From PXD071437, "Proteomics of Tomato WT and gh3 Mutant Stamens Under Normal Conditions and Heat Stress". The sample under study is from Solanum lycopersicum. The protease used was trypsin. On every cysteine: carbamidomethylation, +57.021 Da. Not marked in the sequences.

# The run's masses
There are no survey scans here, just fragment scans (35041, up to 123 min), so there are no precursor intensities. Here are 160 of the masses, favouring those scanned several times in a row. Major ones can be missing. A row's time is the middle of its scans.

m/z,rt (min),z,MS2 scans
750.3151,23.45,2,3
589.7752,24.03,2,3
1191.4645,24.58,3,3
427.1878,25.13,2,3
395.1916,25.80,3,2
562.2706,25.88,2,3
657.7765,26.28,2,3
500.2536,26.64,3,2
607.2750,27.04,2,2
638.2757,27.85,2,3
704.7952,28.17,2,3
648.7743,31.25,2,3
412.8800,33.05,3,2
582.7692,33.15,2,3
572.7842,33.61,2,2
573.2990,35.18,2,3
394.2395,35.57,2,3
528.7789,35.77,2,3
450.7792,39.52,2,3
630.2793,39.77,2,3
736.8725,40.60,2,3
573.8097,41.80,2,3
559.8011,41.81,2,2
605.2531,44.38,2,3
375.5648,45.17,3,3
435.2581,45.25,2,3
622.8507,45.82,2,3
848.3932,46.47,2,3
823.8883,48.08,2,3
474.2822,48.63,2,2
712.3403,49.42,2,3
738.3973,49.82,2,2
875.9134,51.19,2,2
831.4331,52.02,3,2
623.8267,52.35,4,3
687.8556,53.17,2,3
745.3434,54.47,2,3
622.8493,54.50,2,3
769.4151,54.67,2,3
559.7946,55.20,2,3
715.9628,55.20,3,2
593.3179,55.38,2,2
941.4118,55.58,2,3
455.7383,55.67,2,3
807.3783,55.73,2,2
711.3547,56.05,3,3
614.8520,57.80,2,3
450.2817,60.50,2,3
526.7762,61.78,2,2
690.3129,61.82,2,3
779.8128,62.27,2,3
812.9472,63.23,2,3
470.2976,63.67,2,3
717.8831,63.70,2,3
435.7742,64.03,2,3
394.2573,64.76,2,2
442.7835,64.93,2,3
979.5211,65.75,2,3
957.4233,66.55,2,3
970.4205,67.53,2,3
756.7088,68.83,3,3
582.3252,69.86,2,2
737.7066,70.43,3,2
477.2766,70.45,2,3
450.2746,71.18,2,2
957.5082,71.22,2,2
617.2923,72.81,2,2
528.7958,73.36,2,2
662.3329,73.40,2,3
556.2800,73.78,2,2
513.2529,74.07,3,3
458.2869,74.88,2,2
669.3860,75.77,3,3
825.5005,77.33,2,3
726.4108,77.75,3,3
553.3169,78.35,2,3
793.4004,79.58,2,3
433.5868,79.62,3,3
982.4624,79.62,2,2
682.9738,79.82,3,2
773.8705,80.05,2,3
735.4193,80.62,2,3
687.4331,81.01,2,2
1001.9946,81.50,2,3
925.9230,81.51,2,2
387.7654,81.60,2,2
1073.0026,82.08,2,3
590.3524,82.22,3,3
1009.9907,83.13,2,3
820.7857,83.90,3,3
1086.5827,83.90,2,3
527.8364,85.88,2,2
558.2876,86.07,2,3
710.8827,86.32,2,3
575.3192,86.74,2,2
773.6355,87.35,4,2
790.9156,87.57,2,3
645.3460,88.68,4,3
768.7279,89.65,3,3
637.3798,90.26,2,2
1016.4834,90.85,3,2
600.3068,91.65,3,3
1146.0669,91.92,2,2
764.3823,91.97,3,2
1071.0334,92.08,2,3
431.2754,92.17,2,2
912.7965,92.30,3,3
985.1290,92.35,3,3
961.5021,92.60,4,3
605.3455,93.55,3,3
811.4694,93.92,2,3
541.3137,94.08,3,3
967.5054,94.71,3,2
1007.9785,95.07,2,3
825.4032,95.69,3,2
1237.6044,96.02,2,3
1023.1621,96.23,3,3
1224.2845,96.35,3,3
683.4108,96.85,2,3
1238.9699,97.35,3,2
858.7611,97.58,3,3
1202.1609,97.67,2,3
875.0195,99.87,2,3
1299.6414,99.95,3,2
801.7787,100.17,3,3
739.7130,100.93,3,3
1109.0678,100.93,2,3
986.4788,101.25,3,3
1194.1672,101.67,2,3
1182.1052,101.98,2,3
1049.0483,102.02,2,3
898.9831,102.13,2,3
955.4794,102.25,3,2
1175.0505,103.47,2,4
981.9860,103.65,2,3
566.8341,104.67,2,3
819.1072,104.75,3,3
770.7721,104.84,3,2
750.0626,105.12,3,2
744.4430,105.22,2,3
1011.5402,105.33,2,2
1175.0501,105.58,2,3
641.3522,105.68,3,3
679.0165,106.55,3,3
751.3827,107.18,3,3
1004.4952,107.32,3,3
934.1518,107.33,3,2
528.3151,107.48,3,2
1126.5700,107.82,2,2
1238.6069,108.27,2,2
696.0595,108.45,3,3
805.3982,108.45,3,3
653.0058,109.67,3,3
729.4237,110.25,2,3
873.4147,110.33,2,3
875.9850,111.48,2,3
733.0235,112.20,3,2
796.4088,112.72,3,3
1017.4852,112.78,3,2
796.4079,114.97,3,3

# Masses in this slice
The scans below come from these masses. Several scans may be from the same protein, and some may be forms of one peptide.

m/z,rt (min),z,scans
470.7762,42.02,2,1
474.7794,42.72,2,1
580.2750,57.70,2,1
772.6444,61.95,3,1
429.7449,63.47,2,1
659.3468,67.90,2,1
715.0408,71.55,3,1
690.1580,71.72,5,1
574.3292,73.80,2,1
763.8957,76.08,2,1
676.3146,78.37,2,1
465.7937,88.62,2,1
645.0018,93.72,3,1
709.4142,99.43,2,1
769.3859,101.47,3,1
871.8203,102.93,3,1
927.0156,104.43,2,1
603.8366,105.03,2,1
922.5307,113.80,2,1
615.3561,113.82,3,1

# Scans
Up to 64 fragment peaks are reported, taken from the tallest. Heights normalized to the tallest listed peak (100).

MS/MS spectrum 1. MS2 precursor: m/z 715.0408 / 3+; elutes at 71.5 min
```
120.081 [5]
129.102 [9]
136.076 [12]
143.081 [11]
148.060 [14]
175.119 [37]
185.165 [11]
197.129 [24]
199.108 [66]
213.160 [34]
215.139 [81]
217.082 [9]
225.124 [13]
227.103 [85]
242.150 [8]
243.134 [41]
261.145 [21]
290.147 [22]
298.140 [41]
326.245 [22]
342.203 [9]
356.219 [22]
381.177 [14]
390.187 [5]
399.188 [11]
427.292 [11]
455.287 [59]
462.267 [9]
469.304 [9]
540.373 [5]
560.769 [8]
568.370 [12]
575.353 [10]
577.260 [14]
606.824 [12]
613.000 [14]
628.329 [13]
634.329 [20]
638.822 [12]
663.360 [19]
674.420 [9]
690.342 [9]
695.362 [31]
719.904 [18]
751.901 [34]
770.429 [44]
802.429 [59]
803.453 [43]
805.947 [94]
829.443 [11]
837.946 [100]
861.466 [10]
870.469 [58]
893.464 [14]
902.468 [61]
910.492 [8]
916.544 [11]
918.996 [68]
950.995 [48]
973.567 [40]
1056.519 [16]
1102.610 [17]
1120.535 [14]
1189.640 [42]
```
Top candidate: ELPEATILRPSVM[Oxidation]IGTEDR, probability 0.99
Source protein: NAD-dependent epimerase/dehydratase domain-containing protein (LOC101245288, A0A3Q7I365)
Marked peaks:
ion	m/z
y_15(2+)	837.95
y_15-64(2+)	805.95
PE internal	227.10
a_2	215.14
y_17-64(2+)	919.00
PE-28 internal	199.11
y_16(2+)	902.47
y_14(2+)	802.43
y_16-64(2+)	870.47
y_17(2+)	951.00
y_14-64(2+)	770.43
b_2	243.13
PEA internal	298.14
y_1	175.12
y_13(2+)	751.90
y_12(2+)	695.36
y_2	290.15
y_17(3+)	634.33
y_12-64(2+)	663.36
y_13-64(2+)	719.90
y_5	577.26
y_10	1120.54
y_16-18(2+)	893.46
b_2-18	225.12
y_11-64(2+)	606.82
y_11(2+)	638.82
PEAT internal	399.19
y_6	690.34
y_10(2+)	560.77
Another precursor seems to contribute: AAVSEGIEVISLSR/2 at m/z 715.90, with b_2 143.08, b_3 242.15, y_4 462.27, y_5 575.35, b_7 628.33, y_6 674.42, y_8 916.54, y_9 973.57, y_10 1102.61, y_11 1189.64

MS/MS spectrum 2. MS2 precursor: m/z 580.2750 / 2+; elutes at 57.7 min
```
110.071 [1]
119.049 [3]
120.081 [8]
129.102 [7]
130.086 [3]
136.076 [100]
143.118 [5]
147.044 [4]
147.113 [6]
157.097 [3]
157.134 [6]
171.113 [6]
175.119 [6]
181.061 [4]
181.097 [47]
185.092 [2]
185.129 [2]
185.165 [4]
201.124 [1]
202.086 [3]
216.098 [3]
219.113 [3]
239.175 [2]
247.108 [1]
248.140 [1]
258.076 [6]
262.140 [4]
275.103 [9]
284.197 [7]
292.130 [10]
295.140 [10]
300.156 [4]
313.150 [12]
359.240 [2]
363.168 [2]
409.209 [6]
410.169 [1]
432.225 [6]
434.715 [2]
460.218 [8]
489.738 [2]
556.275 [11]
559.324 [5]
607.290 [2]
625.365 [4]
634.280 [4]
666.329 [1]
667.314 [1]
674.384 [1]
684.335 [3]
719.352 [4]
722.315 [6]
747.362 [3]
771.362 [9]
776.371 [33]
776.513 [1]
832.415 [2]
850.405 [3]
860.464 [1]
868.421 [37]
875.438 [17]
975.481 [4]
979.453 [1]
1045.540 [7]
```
Top candidate: YQPSQFFDK, probability 0.99
Source protein: Fungal lipase-type domain-containing protein (LOC101245616, A0A3Q7IYE8)
Marked peaks:
ion	m/z
Imm-Y	136.08
y_7	868.42
QPS internal	313.15
y_4	556.28
QPS-18 internal	295.14
b_2	292.13
b_2-17	275.10
y_6	771.36
PSQF internal	460.22
Imm-F	120.08
y_1-18	129.10
y_3	409.21
PSQFFD internal	722.32
y_1	147.11
y_2	262.14
y_7-18	850.41
PS-28 internal	157.10
SQ internal	216.10
y_5	684.34
y_1-17	130.09
PS internal	185.09
y_8-18(2+)	489.74
y_7(2+)	434.72
PSQFF internal	607.29
SQF internal	363.17
y_8-17	979.45
y_5-17	667.31
FFD internal	410.17
y_5-18	666.33
Another precursor seems to contribute: AIDLIDEAGSR/2 at m/z 580.30, with y_1 175.12, b_2 185.13, b_3 300.16, y_6 634.28, y_7 747.36, y_9 975.48

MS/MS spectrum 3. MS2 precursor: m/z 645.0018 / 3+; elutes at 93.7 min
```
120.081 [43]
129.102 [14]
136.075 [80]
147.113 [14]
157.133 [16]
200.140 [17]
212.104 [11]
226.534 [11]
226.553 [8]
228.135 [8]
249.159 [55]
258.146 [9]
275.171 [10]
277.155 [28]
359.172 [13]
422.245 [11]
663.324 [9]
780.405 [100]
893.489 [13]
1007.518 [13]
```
Top candidate: YLYATSNINLPNFFQK, probability 0.90
Source protein: Fungal lipase-type domain-containing protein (LOC101245616, A0A3Q7IYE8)
Marked peaks:
ion	m/z
y_6	780.41
Imm-Y	136.08
a_2	249.16
Imm-F	120.08
b_2	277.16
NI-28 internal	200.14
y_1	147.11
y_1-18	129.10
y_7	893.49
PNF internal	359.17
y_3	422.25
PN internal	212.10
y_2	275.17
y_2-17	258.15
NI internal	228.14

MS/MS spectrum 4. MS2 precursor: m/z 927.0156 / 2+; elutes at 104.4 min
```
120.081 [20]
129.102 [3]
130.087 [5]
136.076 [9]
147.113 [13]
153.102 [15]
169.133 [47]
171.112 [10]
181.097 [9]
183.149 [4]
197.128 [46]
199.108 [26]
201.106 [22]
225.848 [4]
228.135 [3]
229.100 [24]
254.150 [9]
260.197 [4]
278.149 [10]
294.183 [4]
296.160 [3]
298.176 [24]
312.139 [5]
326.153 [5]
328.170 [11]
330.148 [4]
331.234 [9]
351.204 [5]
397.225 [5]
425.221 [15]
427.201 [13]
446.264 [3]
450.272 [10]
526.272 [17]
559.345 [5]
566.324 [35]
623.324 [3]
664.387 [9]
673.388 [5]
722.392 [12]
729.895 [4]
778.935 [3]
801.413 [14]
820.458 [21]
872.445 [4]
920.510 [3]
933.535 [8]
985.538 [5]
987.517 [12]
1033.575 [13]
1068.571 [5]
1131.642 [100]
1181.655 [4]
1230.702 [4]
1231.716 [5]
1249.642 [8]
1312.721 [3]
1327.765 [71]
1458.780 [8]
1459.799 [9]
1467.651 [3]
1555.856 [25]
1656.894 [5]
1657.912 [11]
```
Top candidate: VPTPMPVPTIFNLDAIK, probability 0.99
Source protein: NAD-dependent epimerase/dehydratase domain-containing protein (LOC101245288, A0A3Q7I365)
Marked peaks:
ion	m/z
y_10	1131.64
y_12	1327.77
a_2	169.13
b_2	197.13
y_10(2+)	566.32
PT internal	199.11
y_14	1555.86
b_3	298.18
PM internal	229.10
PM-28 internal	201.11
y_7	820.46
Imm-F	120.08
b_5	526.27
PMPV internal	425.22
b_10	1033.58
PTPM internal	427.20
y_1	147.11
b_7	722.39
MPV internal	328.17
PT-28 internal	171.11
PTP-18 internal	278.15
y_3	331.23
y_12(2+)	664.39
PT-18 internal	181.10
y_8	933.54
PMP internal	326.15
y_6	673.39
TPM-18 internal	312.14
y_15	1656.89
y_1-17	130.09
y_5	559.35
TPM internal	330.15
PVP internal	294.18
y_11	1230.70
y_2	260.20
NL internal	228.14
PTP internal	296.16
y_4	446.26
b_6	623.32
y_1-18	129.10

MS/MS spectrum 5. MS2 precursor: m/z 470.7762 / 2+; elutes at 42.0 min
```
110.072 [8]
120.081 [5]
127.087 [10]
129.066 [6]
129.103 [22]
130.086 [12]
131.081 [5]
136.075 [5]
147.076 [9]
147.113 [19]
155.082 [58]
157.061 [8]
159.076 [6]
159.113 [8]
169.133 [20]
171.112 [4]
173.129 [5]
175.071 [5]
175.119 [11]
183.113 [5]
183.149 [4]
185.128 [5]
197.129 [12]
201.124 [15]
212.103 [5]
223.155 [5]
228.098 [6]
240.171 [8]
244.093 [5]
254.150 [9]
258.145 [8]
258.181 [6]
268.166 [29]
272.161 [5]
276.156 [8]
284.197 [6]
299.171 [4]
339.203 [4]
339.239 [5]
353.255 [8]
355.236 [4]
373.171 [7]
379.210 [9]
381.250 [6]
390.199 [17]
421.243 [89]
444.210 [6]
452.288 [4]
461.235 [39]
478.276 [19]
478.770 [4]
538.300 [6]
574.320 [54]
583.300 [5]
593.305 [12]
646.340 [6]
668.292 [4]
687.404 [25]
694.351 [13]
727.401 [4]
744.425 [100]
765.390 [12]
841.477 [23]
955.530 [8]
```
Top candidate: VPGIIANEK, probability 0.99
Source protein: Fungal lipase-type domain-containing protein (LOC101245616, A0A3Q7IYE8)
Marked peaks:
ion	m/z
y_7	744.43
y_8(2+)	421.24
PG internal	155.08
y_5	574.32
y_4	461.24
PGI internal	268.17
y_6	687.40
y_8	841.48
y_1-18	129.10
a_2	169.13
y_1	147.11
y_3	390.20
b_2	197.13
y_1-17	130.09
PG-28 internal	127.09
b_3	254.15
y_2-18	258.15
y_2	276.16
y_3-17	373.17
GII internal	284.20
y_4-17	444.21
PGII internal	381.25
IA internal	185.13
NE internal	244.09
y_7-17	727.40
IAN internal	299.17
GIIA internal	355.24
PGIIA internal	452.29
GI internal	171.11

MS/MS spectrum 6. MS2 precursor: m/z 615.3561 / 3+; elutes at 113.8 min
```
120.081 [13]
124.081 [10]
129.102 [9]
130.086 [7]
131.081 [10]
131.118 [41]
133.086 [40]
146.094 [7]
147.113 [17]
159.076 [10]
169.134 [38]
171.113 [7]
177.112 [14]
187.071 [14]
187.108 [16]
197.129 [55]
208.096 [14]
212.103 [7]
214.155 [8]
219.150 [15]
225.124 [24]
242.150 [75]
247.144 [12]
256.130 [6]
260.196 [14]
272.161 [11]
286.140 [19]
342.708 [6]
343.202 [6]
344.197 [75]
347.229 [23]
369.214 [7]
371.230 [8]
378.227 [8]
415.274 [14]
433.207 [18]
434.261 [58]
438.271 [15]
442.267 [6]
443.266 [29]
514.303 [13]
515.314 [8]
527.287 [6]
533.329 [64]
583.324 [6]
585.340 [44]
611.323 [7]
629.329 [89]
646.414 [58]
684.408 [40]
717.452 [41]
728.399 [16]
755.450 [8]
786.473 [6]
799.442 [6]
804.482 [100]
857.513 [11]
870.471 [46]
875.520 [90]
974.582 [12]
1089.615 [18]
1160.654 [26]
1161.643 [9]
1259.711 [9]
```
Top candidate: IQPVFVADVASAIVSSLK, probability 0.99
Source protein: NAD-dependent epimerase/dehydratase domain-containing protein (LOC101245288, A0A3Q7I365)
Marked peaks:
ion	m/z
y_8	804.48
y_9	875.52
PVFVAD internal	629.33
b_2	242.15
PVF internal	344.20
y_5	533.33
y_4	434.26
y_6	646.41
PV internal	197.13
b_8	870.47
b_5	585.34
y_7	717.45
b_6	684.41
PV-28 internal	169.13
PVFV internal	443.27
y_12	1160.65
b_2-17	225.12
y_3	347.23
VAD internal	286.14
y_11	1089.62
FVAD internal	433.21
y_1	147.11
VS internal	187.11
VF-28 internal	219.15
b_4	438.27
AD internal	187.07
y_2	260.20
PVFVA internal	514.30
Imm-F	120.08
VF internal	247.14
y_10	974.58
y_9-18	857.51
SAI internal	272.16
AS internal	159.08
AS-28 internal	131.08
y_1-18	129.10
y_13	1259.71
b_7	755.45
SAIV internal	371.23
a_2	214.16
y_5-18	515.31
VA internal	171.11
y_1-17	130.09
y_8-18	786.47

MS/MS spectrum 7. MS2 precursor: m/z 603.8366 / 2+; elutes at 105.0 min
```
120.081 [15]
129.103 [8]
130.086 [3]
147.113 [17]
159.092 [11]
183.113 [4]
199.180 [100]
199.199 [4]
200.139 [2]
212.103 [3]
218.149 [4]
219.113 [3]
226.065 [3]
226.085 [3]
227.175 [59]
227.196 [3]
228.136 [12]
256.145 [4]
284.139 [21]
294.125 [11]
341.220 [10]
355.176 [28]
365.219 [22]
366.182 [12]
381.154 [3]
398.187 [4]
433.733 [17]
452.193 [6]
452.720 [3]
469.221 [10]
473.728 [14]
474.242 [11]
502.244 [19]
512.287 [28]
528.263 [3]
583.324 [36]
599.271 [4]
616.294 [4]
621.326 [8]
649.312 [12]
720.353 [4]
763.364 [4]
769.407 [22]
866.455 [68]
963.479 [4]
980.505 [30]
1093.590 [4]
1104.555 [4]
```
Top candidate: ILNPWAFFAK, probability 0.99
Source protein: NAD-dependent epimerase/dehydratase domain-containing protein (LOC101245288, A0A3Q7I365)
Marked peaks:
ion	m/z
a_2	199.18
y_7	866.46
b_2	227.18
y_5	583.32
y_8	980.51
y_4	512.29
PWA internal	355.18
y_6	769.41
y_3	365.22
PW internal	284.14
PWAF internal	502.24
y_1	147.11
y_7(2+)	433.73
Imm-F	120.08
AFF internal	366.18
PWAFF internal	649.31
LN internal	228.14
Imm-W	159.09
b_3	341.22
NPWA internal	469.22
y_1-18	129.10
PW-28 internal	256.15
PWAFFA internal	720.35
y_9	1093.59
y_2	218.15
y_8-17	963.48
AF internal	219.11
NP internal	212.10
y_1-17	130.09
y_2-18	200.14

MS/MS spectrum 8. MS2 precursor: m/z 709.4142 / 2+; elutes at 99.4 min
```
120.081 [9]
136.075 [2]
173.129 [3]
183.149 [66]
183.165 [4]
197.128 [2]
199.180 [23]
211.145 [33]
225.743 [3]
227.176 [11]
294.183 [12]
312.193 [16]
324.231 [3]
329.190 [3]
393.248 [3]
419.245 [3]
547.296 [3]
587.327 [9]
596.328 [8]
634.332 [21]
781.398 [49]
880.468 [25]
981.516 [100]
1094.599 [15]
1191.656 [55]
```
Top candidate: IIPITVFSFAGPR, probability 0.99
Source protein: Fungal lipase-type domain-containing protein (LOC101245616, A0A3Q7IYE8)
Marked peaks:
ion	m/z
y_9	981.52
IP-28 internal	183.15
y_11	1191.66
y_7	781.40
IP internal	211.15
y_8	880.47
a_2	199.18
y_6	634.33
PIT internal	312.19
y_10	1094.60
PIT-18 internal	294.18
b_2	227.18
y_11-18(2+)	587.33
Imm-F	120.08
y_11(2+)	596.33
y_5	547.30
b_3	324.23
y_3	329.19

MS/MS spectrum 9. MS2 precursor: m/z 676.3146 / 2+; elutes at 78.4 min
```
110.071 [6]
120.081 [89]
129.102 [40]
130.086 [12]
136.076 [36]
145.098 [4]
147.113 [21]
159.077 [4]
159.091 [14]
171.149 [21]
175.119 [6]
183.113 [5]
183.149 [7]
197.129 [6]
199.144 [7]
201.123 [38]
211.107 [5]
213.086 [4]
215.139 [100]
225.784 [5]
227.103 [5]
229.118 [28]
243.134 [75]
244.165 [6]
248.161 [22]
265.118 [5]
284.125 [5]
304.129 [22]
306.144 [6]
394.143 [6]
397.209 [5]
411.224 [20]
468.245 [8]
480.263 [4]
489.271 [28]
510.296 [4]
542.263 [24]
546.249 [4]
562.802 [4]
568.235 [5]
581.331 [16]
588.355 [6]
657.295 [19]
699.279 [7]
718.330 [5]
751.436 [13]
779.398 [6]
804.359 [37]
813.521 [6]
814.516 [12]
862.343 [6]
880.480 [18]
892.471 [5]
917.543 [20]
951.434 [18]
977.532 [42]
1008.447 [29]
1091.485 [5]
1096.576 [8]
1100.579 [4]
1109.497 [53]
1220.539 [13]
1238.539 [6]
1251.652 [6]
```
Top candidate: IETGFFDMYTK, probability 0.99
Source protein: Fungal lipase-type domain-containing protein (LOC101245616, A0A3Q7IYE8)
Marked peaks:
ion	m/z
a_2	215.14
Imm-F	120.08
b_2	243.13
y_9	1109.50
y_1-18	129.10
y_6	804.36
Imm-Y	136.08
y_8	1008.45
y_4	542.26
y_2	248.16
y_1	147.11
y_3	411.22
y_5	657.30
y_7	951.43
y_10-18	1220.54
y_1-17	130.09
y_10	1238.54
TGF internal	306.14
FDM internal	394.14
YT internal	265.12
y_9-18	1091.49
y_9-18(2+)	546.25
TG internal	159.08
Another precursor seems to contribute: EVFPEGILYASK/2 at m/z 676.86, with b_2 229.12, y_4 468.25, y_5 581.33, y_7 751.44, y_8 880.48, y_9 977.53

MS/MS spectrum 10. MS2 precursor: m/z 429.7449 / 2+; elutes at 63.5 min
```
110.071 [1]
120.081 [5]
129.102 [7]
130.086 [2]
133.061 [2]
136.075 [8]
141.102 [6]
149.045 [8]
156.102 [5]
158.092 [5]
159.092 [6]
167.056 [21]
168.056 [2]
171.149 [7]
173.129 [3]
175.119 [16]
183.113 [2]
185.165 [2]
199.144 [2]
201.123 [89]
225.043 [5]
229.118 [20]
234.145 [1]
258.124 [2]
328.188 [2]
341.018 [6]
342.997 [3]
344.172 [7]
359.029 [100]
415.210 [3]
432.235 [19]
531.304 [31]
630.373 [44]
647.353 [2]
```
Top candidate: DIVVAWR, probability 0.95
Source protein: Fungal lipase-type domain-containing protein (LOC101245616, A0A3Q7IYE8)
Marked peaks:
ion	m/z
a_2	201.12
y_5	630.37
y_4	531.30
b_2	229.12
y_3	432.24
y_1	175.12
y_2-17	344.17
VV-28 internal	171.15
Imm-W	159.09
y_1-17	158.09
y_3-17	415.21
VV internal	199.14
b_3	328.19
AW internal	258.12

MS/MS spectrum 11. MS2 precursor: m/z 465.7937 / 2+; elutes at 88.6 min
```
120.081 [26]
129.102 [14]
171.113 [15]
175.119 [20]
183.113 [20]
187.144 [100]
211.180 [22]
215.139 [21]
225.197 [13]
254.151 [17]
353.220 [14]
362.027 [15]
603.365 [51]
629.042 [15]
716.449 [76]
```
Top candidate: TLIMALLR, probability 0.90
Source protein: AAA+ ATPase domain-containing protein (LOC101253010, A0A3Q7EC99)
Marked peaks:
ion	m/z
a_2	187.14
y_6	716.45
y_5	603.37
b_2	215.14
y_1	175.12

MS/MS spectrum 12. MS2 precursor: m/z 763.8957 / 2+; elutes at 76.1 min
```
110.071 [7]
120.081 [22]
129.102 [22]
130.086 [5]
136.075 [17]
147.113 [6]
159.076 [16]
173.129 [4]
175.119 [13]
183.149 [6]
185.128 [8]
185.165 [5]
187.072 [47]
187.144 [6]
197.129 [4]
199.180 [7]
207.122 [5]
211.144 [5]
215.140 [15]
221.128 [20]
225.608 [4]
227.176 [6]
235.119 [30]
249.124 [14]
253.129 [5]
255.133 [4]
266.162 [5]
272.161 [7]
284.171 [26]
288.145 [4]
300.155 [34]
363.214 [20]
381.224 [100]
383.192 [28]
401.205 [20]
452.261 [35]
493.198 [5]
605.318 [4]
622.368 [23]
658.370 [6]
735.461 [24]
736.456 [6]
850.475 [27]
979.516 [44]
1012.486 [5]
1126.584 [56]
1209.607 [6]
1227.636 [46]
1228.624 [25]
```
Top candidate: DALTFEDLGLAPHK, probability 0.99
Source protein: NAD-dependent epimerase/dehydratase domain-containing protein (LOC101245288, A0A3Q7I365)
Marked peaks:
ion	m/z
y_3	381.22
y_10	1126.58
b_2	187.07
y_11	1227.64
y_9	979.52
y_4	452.26
b_3	300.16
PH internal	235.12
b_4-18	383.19
y_8	850.48
y_2	284.17
y_6	622.37
Imm-F	120.08
y_1-18	129.10
y_3-18	363.21
b_4	401.21
TF-28 internal	221.13
a_2	159.08
LT internal	215.14
TF internal	249.12
AL internal	185.13
Imm-H	110.07
a_3	272.16
LT-28 internal	187.14
y_1	147.11
y_2-18	266.16
y_1-17	130.09
PH-28 internal	207.12
LT-18 internal	197.13
y_11-18(2+)	605.32

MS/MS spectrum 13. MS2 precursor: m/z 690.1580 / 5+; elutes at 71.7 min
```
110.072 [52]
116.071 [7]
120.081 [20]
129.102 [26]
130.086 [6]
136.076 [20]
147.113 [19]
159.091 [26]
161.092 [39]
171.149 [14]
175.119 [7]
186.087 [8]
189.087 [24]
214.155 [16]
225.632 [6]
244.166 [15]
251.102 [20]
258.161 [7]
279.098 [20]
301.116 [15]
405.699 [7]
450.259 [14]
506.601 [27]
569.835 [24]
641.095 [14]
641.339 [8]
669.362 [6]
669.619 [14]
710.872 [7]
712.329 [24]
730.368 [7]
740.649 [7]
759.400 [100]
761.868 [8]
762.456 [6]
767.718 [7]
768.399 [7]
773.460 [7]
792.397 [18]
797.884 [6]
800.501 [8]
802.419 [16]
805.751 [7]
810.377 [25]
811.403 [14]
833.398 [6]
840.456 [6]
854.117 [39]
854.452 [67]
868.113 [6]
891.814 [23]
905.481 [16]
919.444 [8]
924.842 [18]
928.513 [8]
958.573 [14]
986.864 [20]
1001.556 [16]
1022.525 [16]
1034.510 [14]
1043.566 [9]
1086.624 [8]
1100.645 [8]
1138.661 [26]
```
Top candidate: TSDGQWVLPERPIIEAHPPDTAHHFQQVLK, probability 0.90
Source protein: Fungal lipase-type domain-containing protein (LOC101245616, A0A3Q7IYE8)
Marked peaks:
ion	m/z
y_13(2+)	759.40
y_22(3+) M+1	854.45
Imm-H	110.07
y_22(3+)	854.12
a_2	161.09
y_13(3+)	506.60
y_1-18	129.10
Imm-W	159.09
b_2	189.09
y_23(3+)	891.81
y_25(3+)	986.86
Imm-F	120.08
y_1	147.11
y_24(3+)	924.84
y_4(2+)	244.17
DGQ internal	301.12
y_7(2+)	450.26
GQ internal	186.09
y_12(2+)	710.87
y_6	762.46
y_1-17	130.09

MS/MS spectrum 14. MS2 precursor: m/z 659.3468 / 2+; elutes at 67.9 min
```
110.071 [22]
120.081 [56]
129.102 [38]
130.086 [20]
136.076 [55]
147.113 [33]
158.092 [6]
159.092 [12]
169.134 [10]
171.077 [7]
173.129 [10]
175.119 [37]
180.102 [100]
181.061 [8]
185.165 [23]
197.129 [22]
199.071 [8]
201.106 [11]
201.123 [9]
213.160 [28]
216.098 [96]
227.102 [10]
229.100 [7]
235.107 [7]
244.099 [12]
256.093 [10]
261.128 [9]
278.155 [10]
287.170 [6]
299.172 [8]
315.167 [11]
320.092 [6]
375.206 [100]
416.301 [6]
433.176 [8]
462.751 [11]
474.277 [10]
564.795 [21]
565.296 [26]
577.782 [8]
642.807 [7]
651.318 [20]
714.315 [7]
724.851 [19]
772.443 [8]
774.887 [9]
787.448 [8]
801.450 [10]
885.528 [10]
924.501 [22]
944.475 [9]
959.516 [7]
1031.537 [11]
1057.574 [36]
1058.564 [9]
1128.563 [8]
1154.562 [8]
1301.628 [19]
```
Top candidate: LM[Oxidation]GDLGQIVPMK, probability 0.99
Source protein: NAD-dependent epimerase/dehydratase domain-containing protein (LOC101245288, A0A3Q7I365)
Marked peaks:
ion	m/z
y_3	375.21
y_1-18	129.10
y_10	1057.57
y_1	147.11
b_2-64	197.13
y_1-17	130.09
y_2	278.16
y_4	474.28
y_8	885.53
b_2	261.13
b_4	433.18
y_7	772.44
LGQ internal	299.17
b_11-17	1154.56
b_7-17	714.32
M[Oxidation]GD internal	320.09

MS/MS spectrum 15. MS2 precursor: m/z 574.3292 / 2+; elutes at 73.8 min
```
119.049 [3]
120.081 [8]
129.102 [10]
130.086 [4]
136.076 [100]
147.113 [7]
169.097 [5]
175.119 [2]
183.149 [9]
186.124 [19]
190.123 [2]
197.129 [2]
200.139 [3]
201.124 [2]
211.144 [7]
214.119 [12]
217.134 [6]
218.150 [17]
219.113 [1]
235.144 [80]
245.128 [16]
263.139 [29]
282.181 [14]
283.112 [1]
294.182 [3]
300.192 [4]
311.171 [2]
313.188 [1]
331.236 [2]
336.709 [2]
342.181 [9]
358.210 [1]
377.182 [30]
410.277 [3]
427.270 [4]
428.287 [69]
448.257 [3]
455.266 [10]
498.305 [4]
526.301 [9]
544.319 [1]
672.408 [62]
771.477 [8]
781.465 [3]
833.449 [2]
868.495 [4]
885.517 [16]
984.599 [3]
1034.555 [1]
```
Top candidate: YVNVPFPIAK, probability 0.99
Source protein: NAD-dependent epimerase/dehydratase domain-containing protein (LOC101245288, A0A3Q7I365)
Marked peaks:
ion	m/z
Imm-Y	136.08
a_2	235.14
y_4	428.29
y_6	672.41
b_3	377.18
b_2	263.14
VN-28 internal	186.12
y_2	218.15
b_2-18	245.13
y_8	885.52
PIA internal	282.18
VN internal	214.12
y_1-18	129.10
PFPI internal	455.27
PI-28 internal	183.15
PFP internal	342.18
PFPIA internal	526.30
Imm-F	120.08
y_7	771.48
y_1	147.11
PI internal	211.14
y_8-17	868.50
y_1-17	130.09
y_4-18	410.28
y_2-18	200.14
y_6(2+)	336.71
VP internal	197.13
y_2-17	201.12
y_3	331.24
NVP internal	311.17
FPI internal	358.21
VNV internal	313.19

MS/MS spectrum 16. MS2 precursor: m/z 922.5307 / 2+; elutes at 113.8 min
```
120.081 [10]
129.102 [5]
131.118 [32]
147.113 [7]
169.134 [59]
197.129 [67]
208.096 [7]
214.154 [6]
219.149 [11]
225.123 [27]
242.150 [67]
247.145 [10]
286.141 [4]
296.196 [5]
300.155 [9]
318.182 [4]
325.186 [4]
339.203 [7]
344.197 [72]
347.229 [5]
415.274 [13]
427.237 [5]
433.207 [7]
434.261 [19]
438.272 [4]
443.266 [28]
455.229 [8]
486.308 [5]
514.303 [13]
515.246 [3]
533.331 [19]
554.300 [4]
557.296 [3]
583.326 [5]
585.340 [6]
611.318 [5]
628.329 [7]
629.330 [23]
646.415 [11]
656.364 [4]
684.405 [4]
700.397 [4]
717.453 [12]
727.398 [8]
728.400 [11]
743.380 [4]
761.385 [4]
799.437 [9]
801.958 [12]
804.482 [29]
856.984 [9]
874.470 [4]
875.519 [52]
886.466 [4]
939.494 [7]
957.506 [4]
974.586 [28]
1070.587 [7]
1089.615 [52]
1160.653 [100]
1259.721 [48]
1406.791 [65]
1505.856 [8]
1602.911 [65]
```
The same neutral mass as scan 6, at another charge and at about the same time. Recurring here: that scan's y_6, y_7, y_8, y_9, y_10, y_11, y_12 and y_13.
Top candidate: IQPVFVADVASAIVSSLK, probability 0.99
Source protein: NAD-dependent epimerase/dehydratase domain-containing protein (LOC101245288, A0A3Q7I365)
Marked peaks:
ion	m/z
y_12	1160.65
PVF internal	344.20
PV internal	197.13
b_2	242.15
y_16	1602.91
y_14	1406.79
PV-28 internal	169.13
y_9	875.52
y_11	1089.62
y_13	1259.72
y_8	804.48
y_10	974.59
PVFV internal	443.27
b_2-17	225.12
PVFVAD internal	629.33
y_5	533.33
y_4	434.26
PVFVA internal	514.30
y_16(2+)	801.96
y_7	717.45
y_6	646.42
VF-28 internal	219.15
VF internal	247.15
Imm-F	120.08
y_17-18(2+)	856.98
y_15	1505.86
FVAD internal	433.21
b_3	339.20
y_1	147.11
a_2	214.15
b_5	585.34
y_3	347.23
y_1-18	129.10
b_6	684.41
VAD internal	286.14
QPV internal	325.19
b_4	438.27
FVA internal	318.18

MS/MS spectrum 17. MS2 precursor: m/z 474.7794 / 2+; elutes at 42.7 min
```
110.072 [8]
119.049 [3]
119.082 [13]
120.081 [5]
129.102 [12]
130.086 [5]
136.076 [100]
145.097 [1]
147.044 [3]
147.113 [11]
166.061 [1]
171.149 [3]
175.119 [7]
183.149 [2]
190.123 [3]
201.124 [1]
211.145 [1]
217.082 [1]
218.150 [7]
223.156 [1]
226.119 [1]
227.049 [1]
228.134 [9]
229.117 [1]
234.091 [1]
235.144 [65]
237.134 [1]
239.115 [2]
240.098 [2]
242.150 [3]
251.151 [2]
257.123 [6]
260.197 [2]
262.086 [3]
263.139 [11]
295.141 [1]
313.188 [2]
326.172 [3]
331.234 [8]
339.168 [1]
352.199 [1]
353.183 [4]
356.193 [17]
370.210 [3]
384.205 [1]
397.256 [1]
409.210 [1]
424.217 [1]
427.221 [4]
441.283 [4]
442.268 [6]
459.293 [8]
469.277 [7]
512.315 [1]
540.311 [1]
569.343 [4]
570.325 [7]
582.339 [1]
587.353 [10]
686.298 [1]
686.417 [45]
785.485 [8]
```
Top candidate: YVVQQLAK, probability 0.99
Source protein: NAD-dependent epimerase/dehydratase domain-containing protein (LOC101245288, A0A3Q7I365)
Marked peaks:
ion	m/z
Imm-Y	136.08
a_2	235.14
y_6	686.42
VQQ internal	356.19
y_1-18	129.10
y_1	147.11
b_2	263.14
y_5	587.35
VQ internal	228.13
y_4	459.29
y_3	331.23
y_7	785.49
y_5-17	570.33
y_2	218.15
VQQL internal	469.28
y_4-17	442.27
QQ internal	257.12
y_1-17	130.09
y_4-18	441.28
QL internal	242.15
QQL internal	370.21
QLA internal	313.19
y_2-17	201.12

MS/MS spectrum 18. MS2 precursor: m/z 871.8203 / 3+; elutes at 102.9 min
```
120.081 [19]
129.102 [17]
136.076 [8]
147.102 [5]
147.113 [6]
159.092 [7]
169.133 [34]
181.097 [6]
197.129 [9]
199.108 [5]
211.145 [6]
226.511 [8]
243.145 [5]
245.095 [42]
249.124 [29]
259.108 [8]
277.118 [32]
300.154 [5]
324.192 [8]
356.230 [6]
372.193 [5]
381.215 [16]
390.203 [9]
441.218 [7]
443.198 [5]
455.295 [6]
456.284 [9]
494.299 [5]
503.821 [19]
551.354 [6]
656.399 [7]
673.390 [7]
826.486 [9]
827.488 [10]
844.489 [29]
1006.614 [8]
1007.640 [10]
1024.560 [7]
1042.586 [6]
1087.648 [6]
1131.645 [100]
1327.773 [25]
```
Relative to scan 4, this peptide measures about 760.42 Da heavier. Recurring here: scan 4's y_1, y_6, y_10 and y_12.
Top candidate: EFLLNKVPTPM[Oxidation]PVPTIFNLDAIK, probability 0.90
Source protein: NAD-dependent epimerase/dehydratase domain-containing protein (LOC101245288, A0A3Q7I365)
Marked peaks:
ion	m/z
y_10	1131.65
PM[Oxidation] internal	245.10
VP-28 internal	169.13
b_2	277.12
a_2	249.12
b_7	844.49
y_12	1327.77
Imm-F	120.08
y_1-18	129.10
b_3	390.20
VP internal	197.13
b_7-18	826.49
b_2-18	259.11
PM[Oxidation]PV internal	441.22
y_6	673.39
PT-18 internal	181.10
LNK internal	356.23
b_9	1042.59
y_1	147.11
LNKV internal	455.30
b_3-18	372.19
PT internal	199.11
PTPM[Oxidation] internal	443.20
LDA internal	300.15
NK internal	243.15

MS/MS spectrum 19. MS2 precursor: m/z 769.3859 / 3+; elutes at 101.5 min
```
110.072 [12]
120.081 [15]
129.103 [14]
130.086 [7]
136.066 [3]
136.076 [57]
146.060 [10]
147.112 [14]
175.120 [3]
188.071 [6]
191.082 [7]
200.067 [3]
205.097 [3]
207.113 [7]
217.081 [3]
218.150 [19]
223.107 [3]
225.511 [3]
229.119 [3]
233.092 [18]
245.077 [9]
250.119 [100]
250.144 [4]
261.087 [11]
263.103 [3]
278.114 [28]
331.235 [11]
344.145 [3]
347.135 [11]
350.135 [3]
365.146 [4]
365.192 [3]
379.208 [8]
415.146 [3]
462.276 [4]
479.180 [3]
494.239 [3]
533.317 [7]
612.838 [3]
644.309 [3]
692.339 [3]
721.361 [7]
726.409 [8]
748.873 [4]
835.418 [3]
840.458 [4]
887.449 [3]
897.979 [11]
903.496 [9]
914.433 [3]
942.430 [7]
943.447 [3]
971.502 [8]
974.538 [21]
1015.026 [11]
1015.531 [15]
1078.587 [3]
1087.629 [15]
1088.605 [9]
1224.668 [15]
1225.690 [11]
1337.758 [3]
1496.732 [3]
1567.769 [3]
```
Top candidate: NYSFDEVNLHIAEQLAMIAK, probability 0.99
Source protein: NAD-dependent epimerase/dehydratase domain-containing protein (LOC101245288, A0A3Q7I365)
Marked peaks:
ion	m/z
a_2	250.12
Imm-Y	136.08
b_2	278.11
y_9	974.54
y_2	218.15
y_18(2+) M+1	1015.53
Imm-F	120.08
y_10	1087.63
y_11	1224.67
y_1	147.11
y_1-18	129.10
Imm-H	110.07
b_3-18	347.14
y_3	331.24
y_16(2+)	897.98
y_18(2+)	1015.03
b_2-17	261.09
DE internal	245.08
y_8	903.50
y_13(2+)	726.41
y_17(2+)	971.50
y_1-17	130.09
y_5	533.32
y_4	462.28
b_3	365.15
y_15(2+)	840.46
SFDE internal	479.18
EV internal	229.12
SFD internal	350.14
FD internal	263.10
b_16-17(2+)	914.43
DEV internal	344.15
y_11(2+)	612.84
DE-28 internal	217.08
y_12	1337.76
NLH internal	365.19

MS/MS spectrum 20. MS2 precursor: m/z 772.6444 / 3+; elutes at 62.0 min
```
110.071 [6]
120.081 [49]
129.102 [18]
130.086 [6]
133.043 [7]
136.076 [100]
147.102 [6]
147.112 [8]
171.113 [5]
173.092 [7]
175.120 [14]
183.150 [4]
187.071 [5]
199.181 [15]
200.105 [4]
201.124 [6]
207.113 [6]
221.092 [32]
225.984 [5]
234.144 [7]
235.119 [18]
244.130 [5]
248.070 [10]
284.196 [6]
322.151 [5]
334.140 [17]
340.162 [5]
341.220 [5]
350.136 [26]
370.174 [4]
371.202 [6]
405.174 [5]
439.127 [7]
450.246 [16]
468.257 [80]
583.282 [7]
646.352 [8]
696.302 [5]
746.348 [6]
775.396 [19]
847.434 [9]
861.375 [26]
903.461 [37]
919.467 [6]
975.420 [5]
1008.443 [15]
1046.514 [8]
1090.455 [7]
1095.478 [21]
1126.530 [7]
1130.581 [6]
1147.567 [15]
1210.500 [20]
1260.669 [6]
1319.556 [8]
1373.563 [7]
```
Top candidate: YGEFAQSCYDSFDYDPHSK, probability 0.99
Source protein: Fungal lipase-type domain-containing protein (LOC101245616, A0A3Q7IYE8)
Marked peaks:
ion	m/z
Imm-Y	136.08
y_4	468.26
Imm-F	120.08
b_2	221.09
y_7	861.38
b_3	350.14
y_9	1095.48
y_10	1210.50
y_1-18	129.10
PH internal	235.12
GEF internal	334.14
y_4-18	450.25
y_8	1008.44
SC internal	248.07
y_1	147.11
y_11	1373.56
Imm-C(cam)	133.04
y_2	234.14
CYD internal	439.13
y_5	583.28
Imm-H	110.07
y_6	746.35
y_1-17	130.09
y_3	371.20
GE internal	187.07
b_6	696.30
PHS internal	322.15
GEFA internal	405.17
AQ internal	200.11

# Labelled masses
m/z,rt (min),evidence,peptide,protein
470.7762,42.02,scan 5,VPGIIANEK,Fungal lipase-type domain-containing protein (A0A3Q7IYE8)
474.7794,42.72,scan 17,YVVQQLAK,NAD-dependent epimerase/dehydratase domain-containing protein (A0A3Q7I365)
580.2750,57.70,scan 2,YQPSQFFDK,Fungal lipase-type domain-containing protein (A0A3Q7IYE8)
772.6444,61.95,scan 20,YGEFAQSCYDSFDYDPHSK,Fungal lipase-type domain-containing protein (A0A3Q7IYE8)
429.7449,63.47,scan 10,DIVVAWR,Fungal lipase-type domain-containing protein (A0A3Q7IYE8)
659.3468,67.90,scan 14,LM[Oxidation]GDLGQIVPMK,NAD-dependent epimerase/dehydratase domain-containing protein (A0A3Q7I365)
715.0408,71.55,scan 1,ELPEATILRPSVM[Oxidation]IGTEDR,NAD-dependent epimerase/dehydratase domain-containing protein (A0A3Q7I365)
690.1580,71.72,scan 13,TSDGQWVLPERPIIEAHPPDTAHHFQQVLK,Fungal lipase-type domain-containing protein (A0A3Q7IYE8)
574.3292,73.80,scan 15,YVNVPFPIAK,NAD-dependent epimerase/dehydratase domain-containing protein (A0A3Q7I365)
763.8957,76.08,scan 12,DALTFEDLGLAPHK,NAD-dependent epimerase/dehydratase domain-containing protein (A0A3Q7I365)
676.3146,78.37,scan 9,IETGFFDMYTK,Fungal lipase-type domain-containing protein (A0A3Q7IYE8)
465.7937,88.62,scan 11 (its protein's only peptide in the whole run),TLIMALLR,AAA+ ATPase domain-containing protein (A0A3Q7EC99) (rests on one peptide)
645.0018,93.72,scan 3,YLYATSNINLPNFFQK,Fungal lipase-type domain-containing protein (A0A3Q7IYE8)
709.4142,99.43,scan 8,IIPITVFSFAGPR,Fungal lipase-type domain-containing protein (A0A3Q7IYE8)
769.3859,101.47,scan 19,NYSFDEVNLHIAEQLAMIAK,NAD-dependent epimerase/dehydratase domain-containing protein (A0A3Q7I365)
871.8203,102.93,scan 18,EFLLNKVPTPM[Oxidation]PVPTIFNLDAIK,NAD-dependent epimerase/dehydratase domain-containing protein (A0A3Q7I365)
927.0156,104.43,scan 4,VPTPMPVPTIFNLDAIK,NAD-dependent epimerase/dehydratase domain-containing protein (A0A3Q7I365)
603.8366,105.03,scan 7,ILNPWAFFAK,NAD-dependent epimerase/dehydratase domain-containing protein (A0A3Q7I365)
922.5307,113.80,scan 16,IQPVFVADVASAIVSSLK,NAD-dependent epimerase/dehydratase domain-containing protein (A0A3Q7I365)
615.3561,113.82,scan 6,IQPVFVADVASAIVSSLK,NAD-dependent epimerase/dehydratase domain-containing protein (A0A3Q7I365)

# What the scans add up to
- Scans 1, 4, 6, 7, 12, 14, 15, 16, 17, 18 and 19: 10 peptides of NAD-dependent epimerase/dehydratase domain-containing protein (LOC101245288, A0A3Q7I365). These scans cover residues 82-89, 110-121, 152-171, 209-237, 252-269, 306-315, 322-344 and 355-368 of its 401 residues.
- Scans 2, 3, 5, 8, 9, 10, 13 and 20: 8 peptides of Fungal lipase-type domain-containing protein (LOC101245616, A0A3Q7IYE8). These scans cover residues 105-123, 130-138, 151-166, 199-205, 234-244, 314-326, 356-364 and 466-495 of its 504 residues.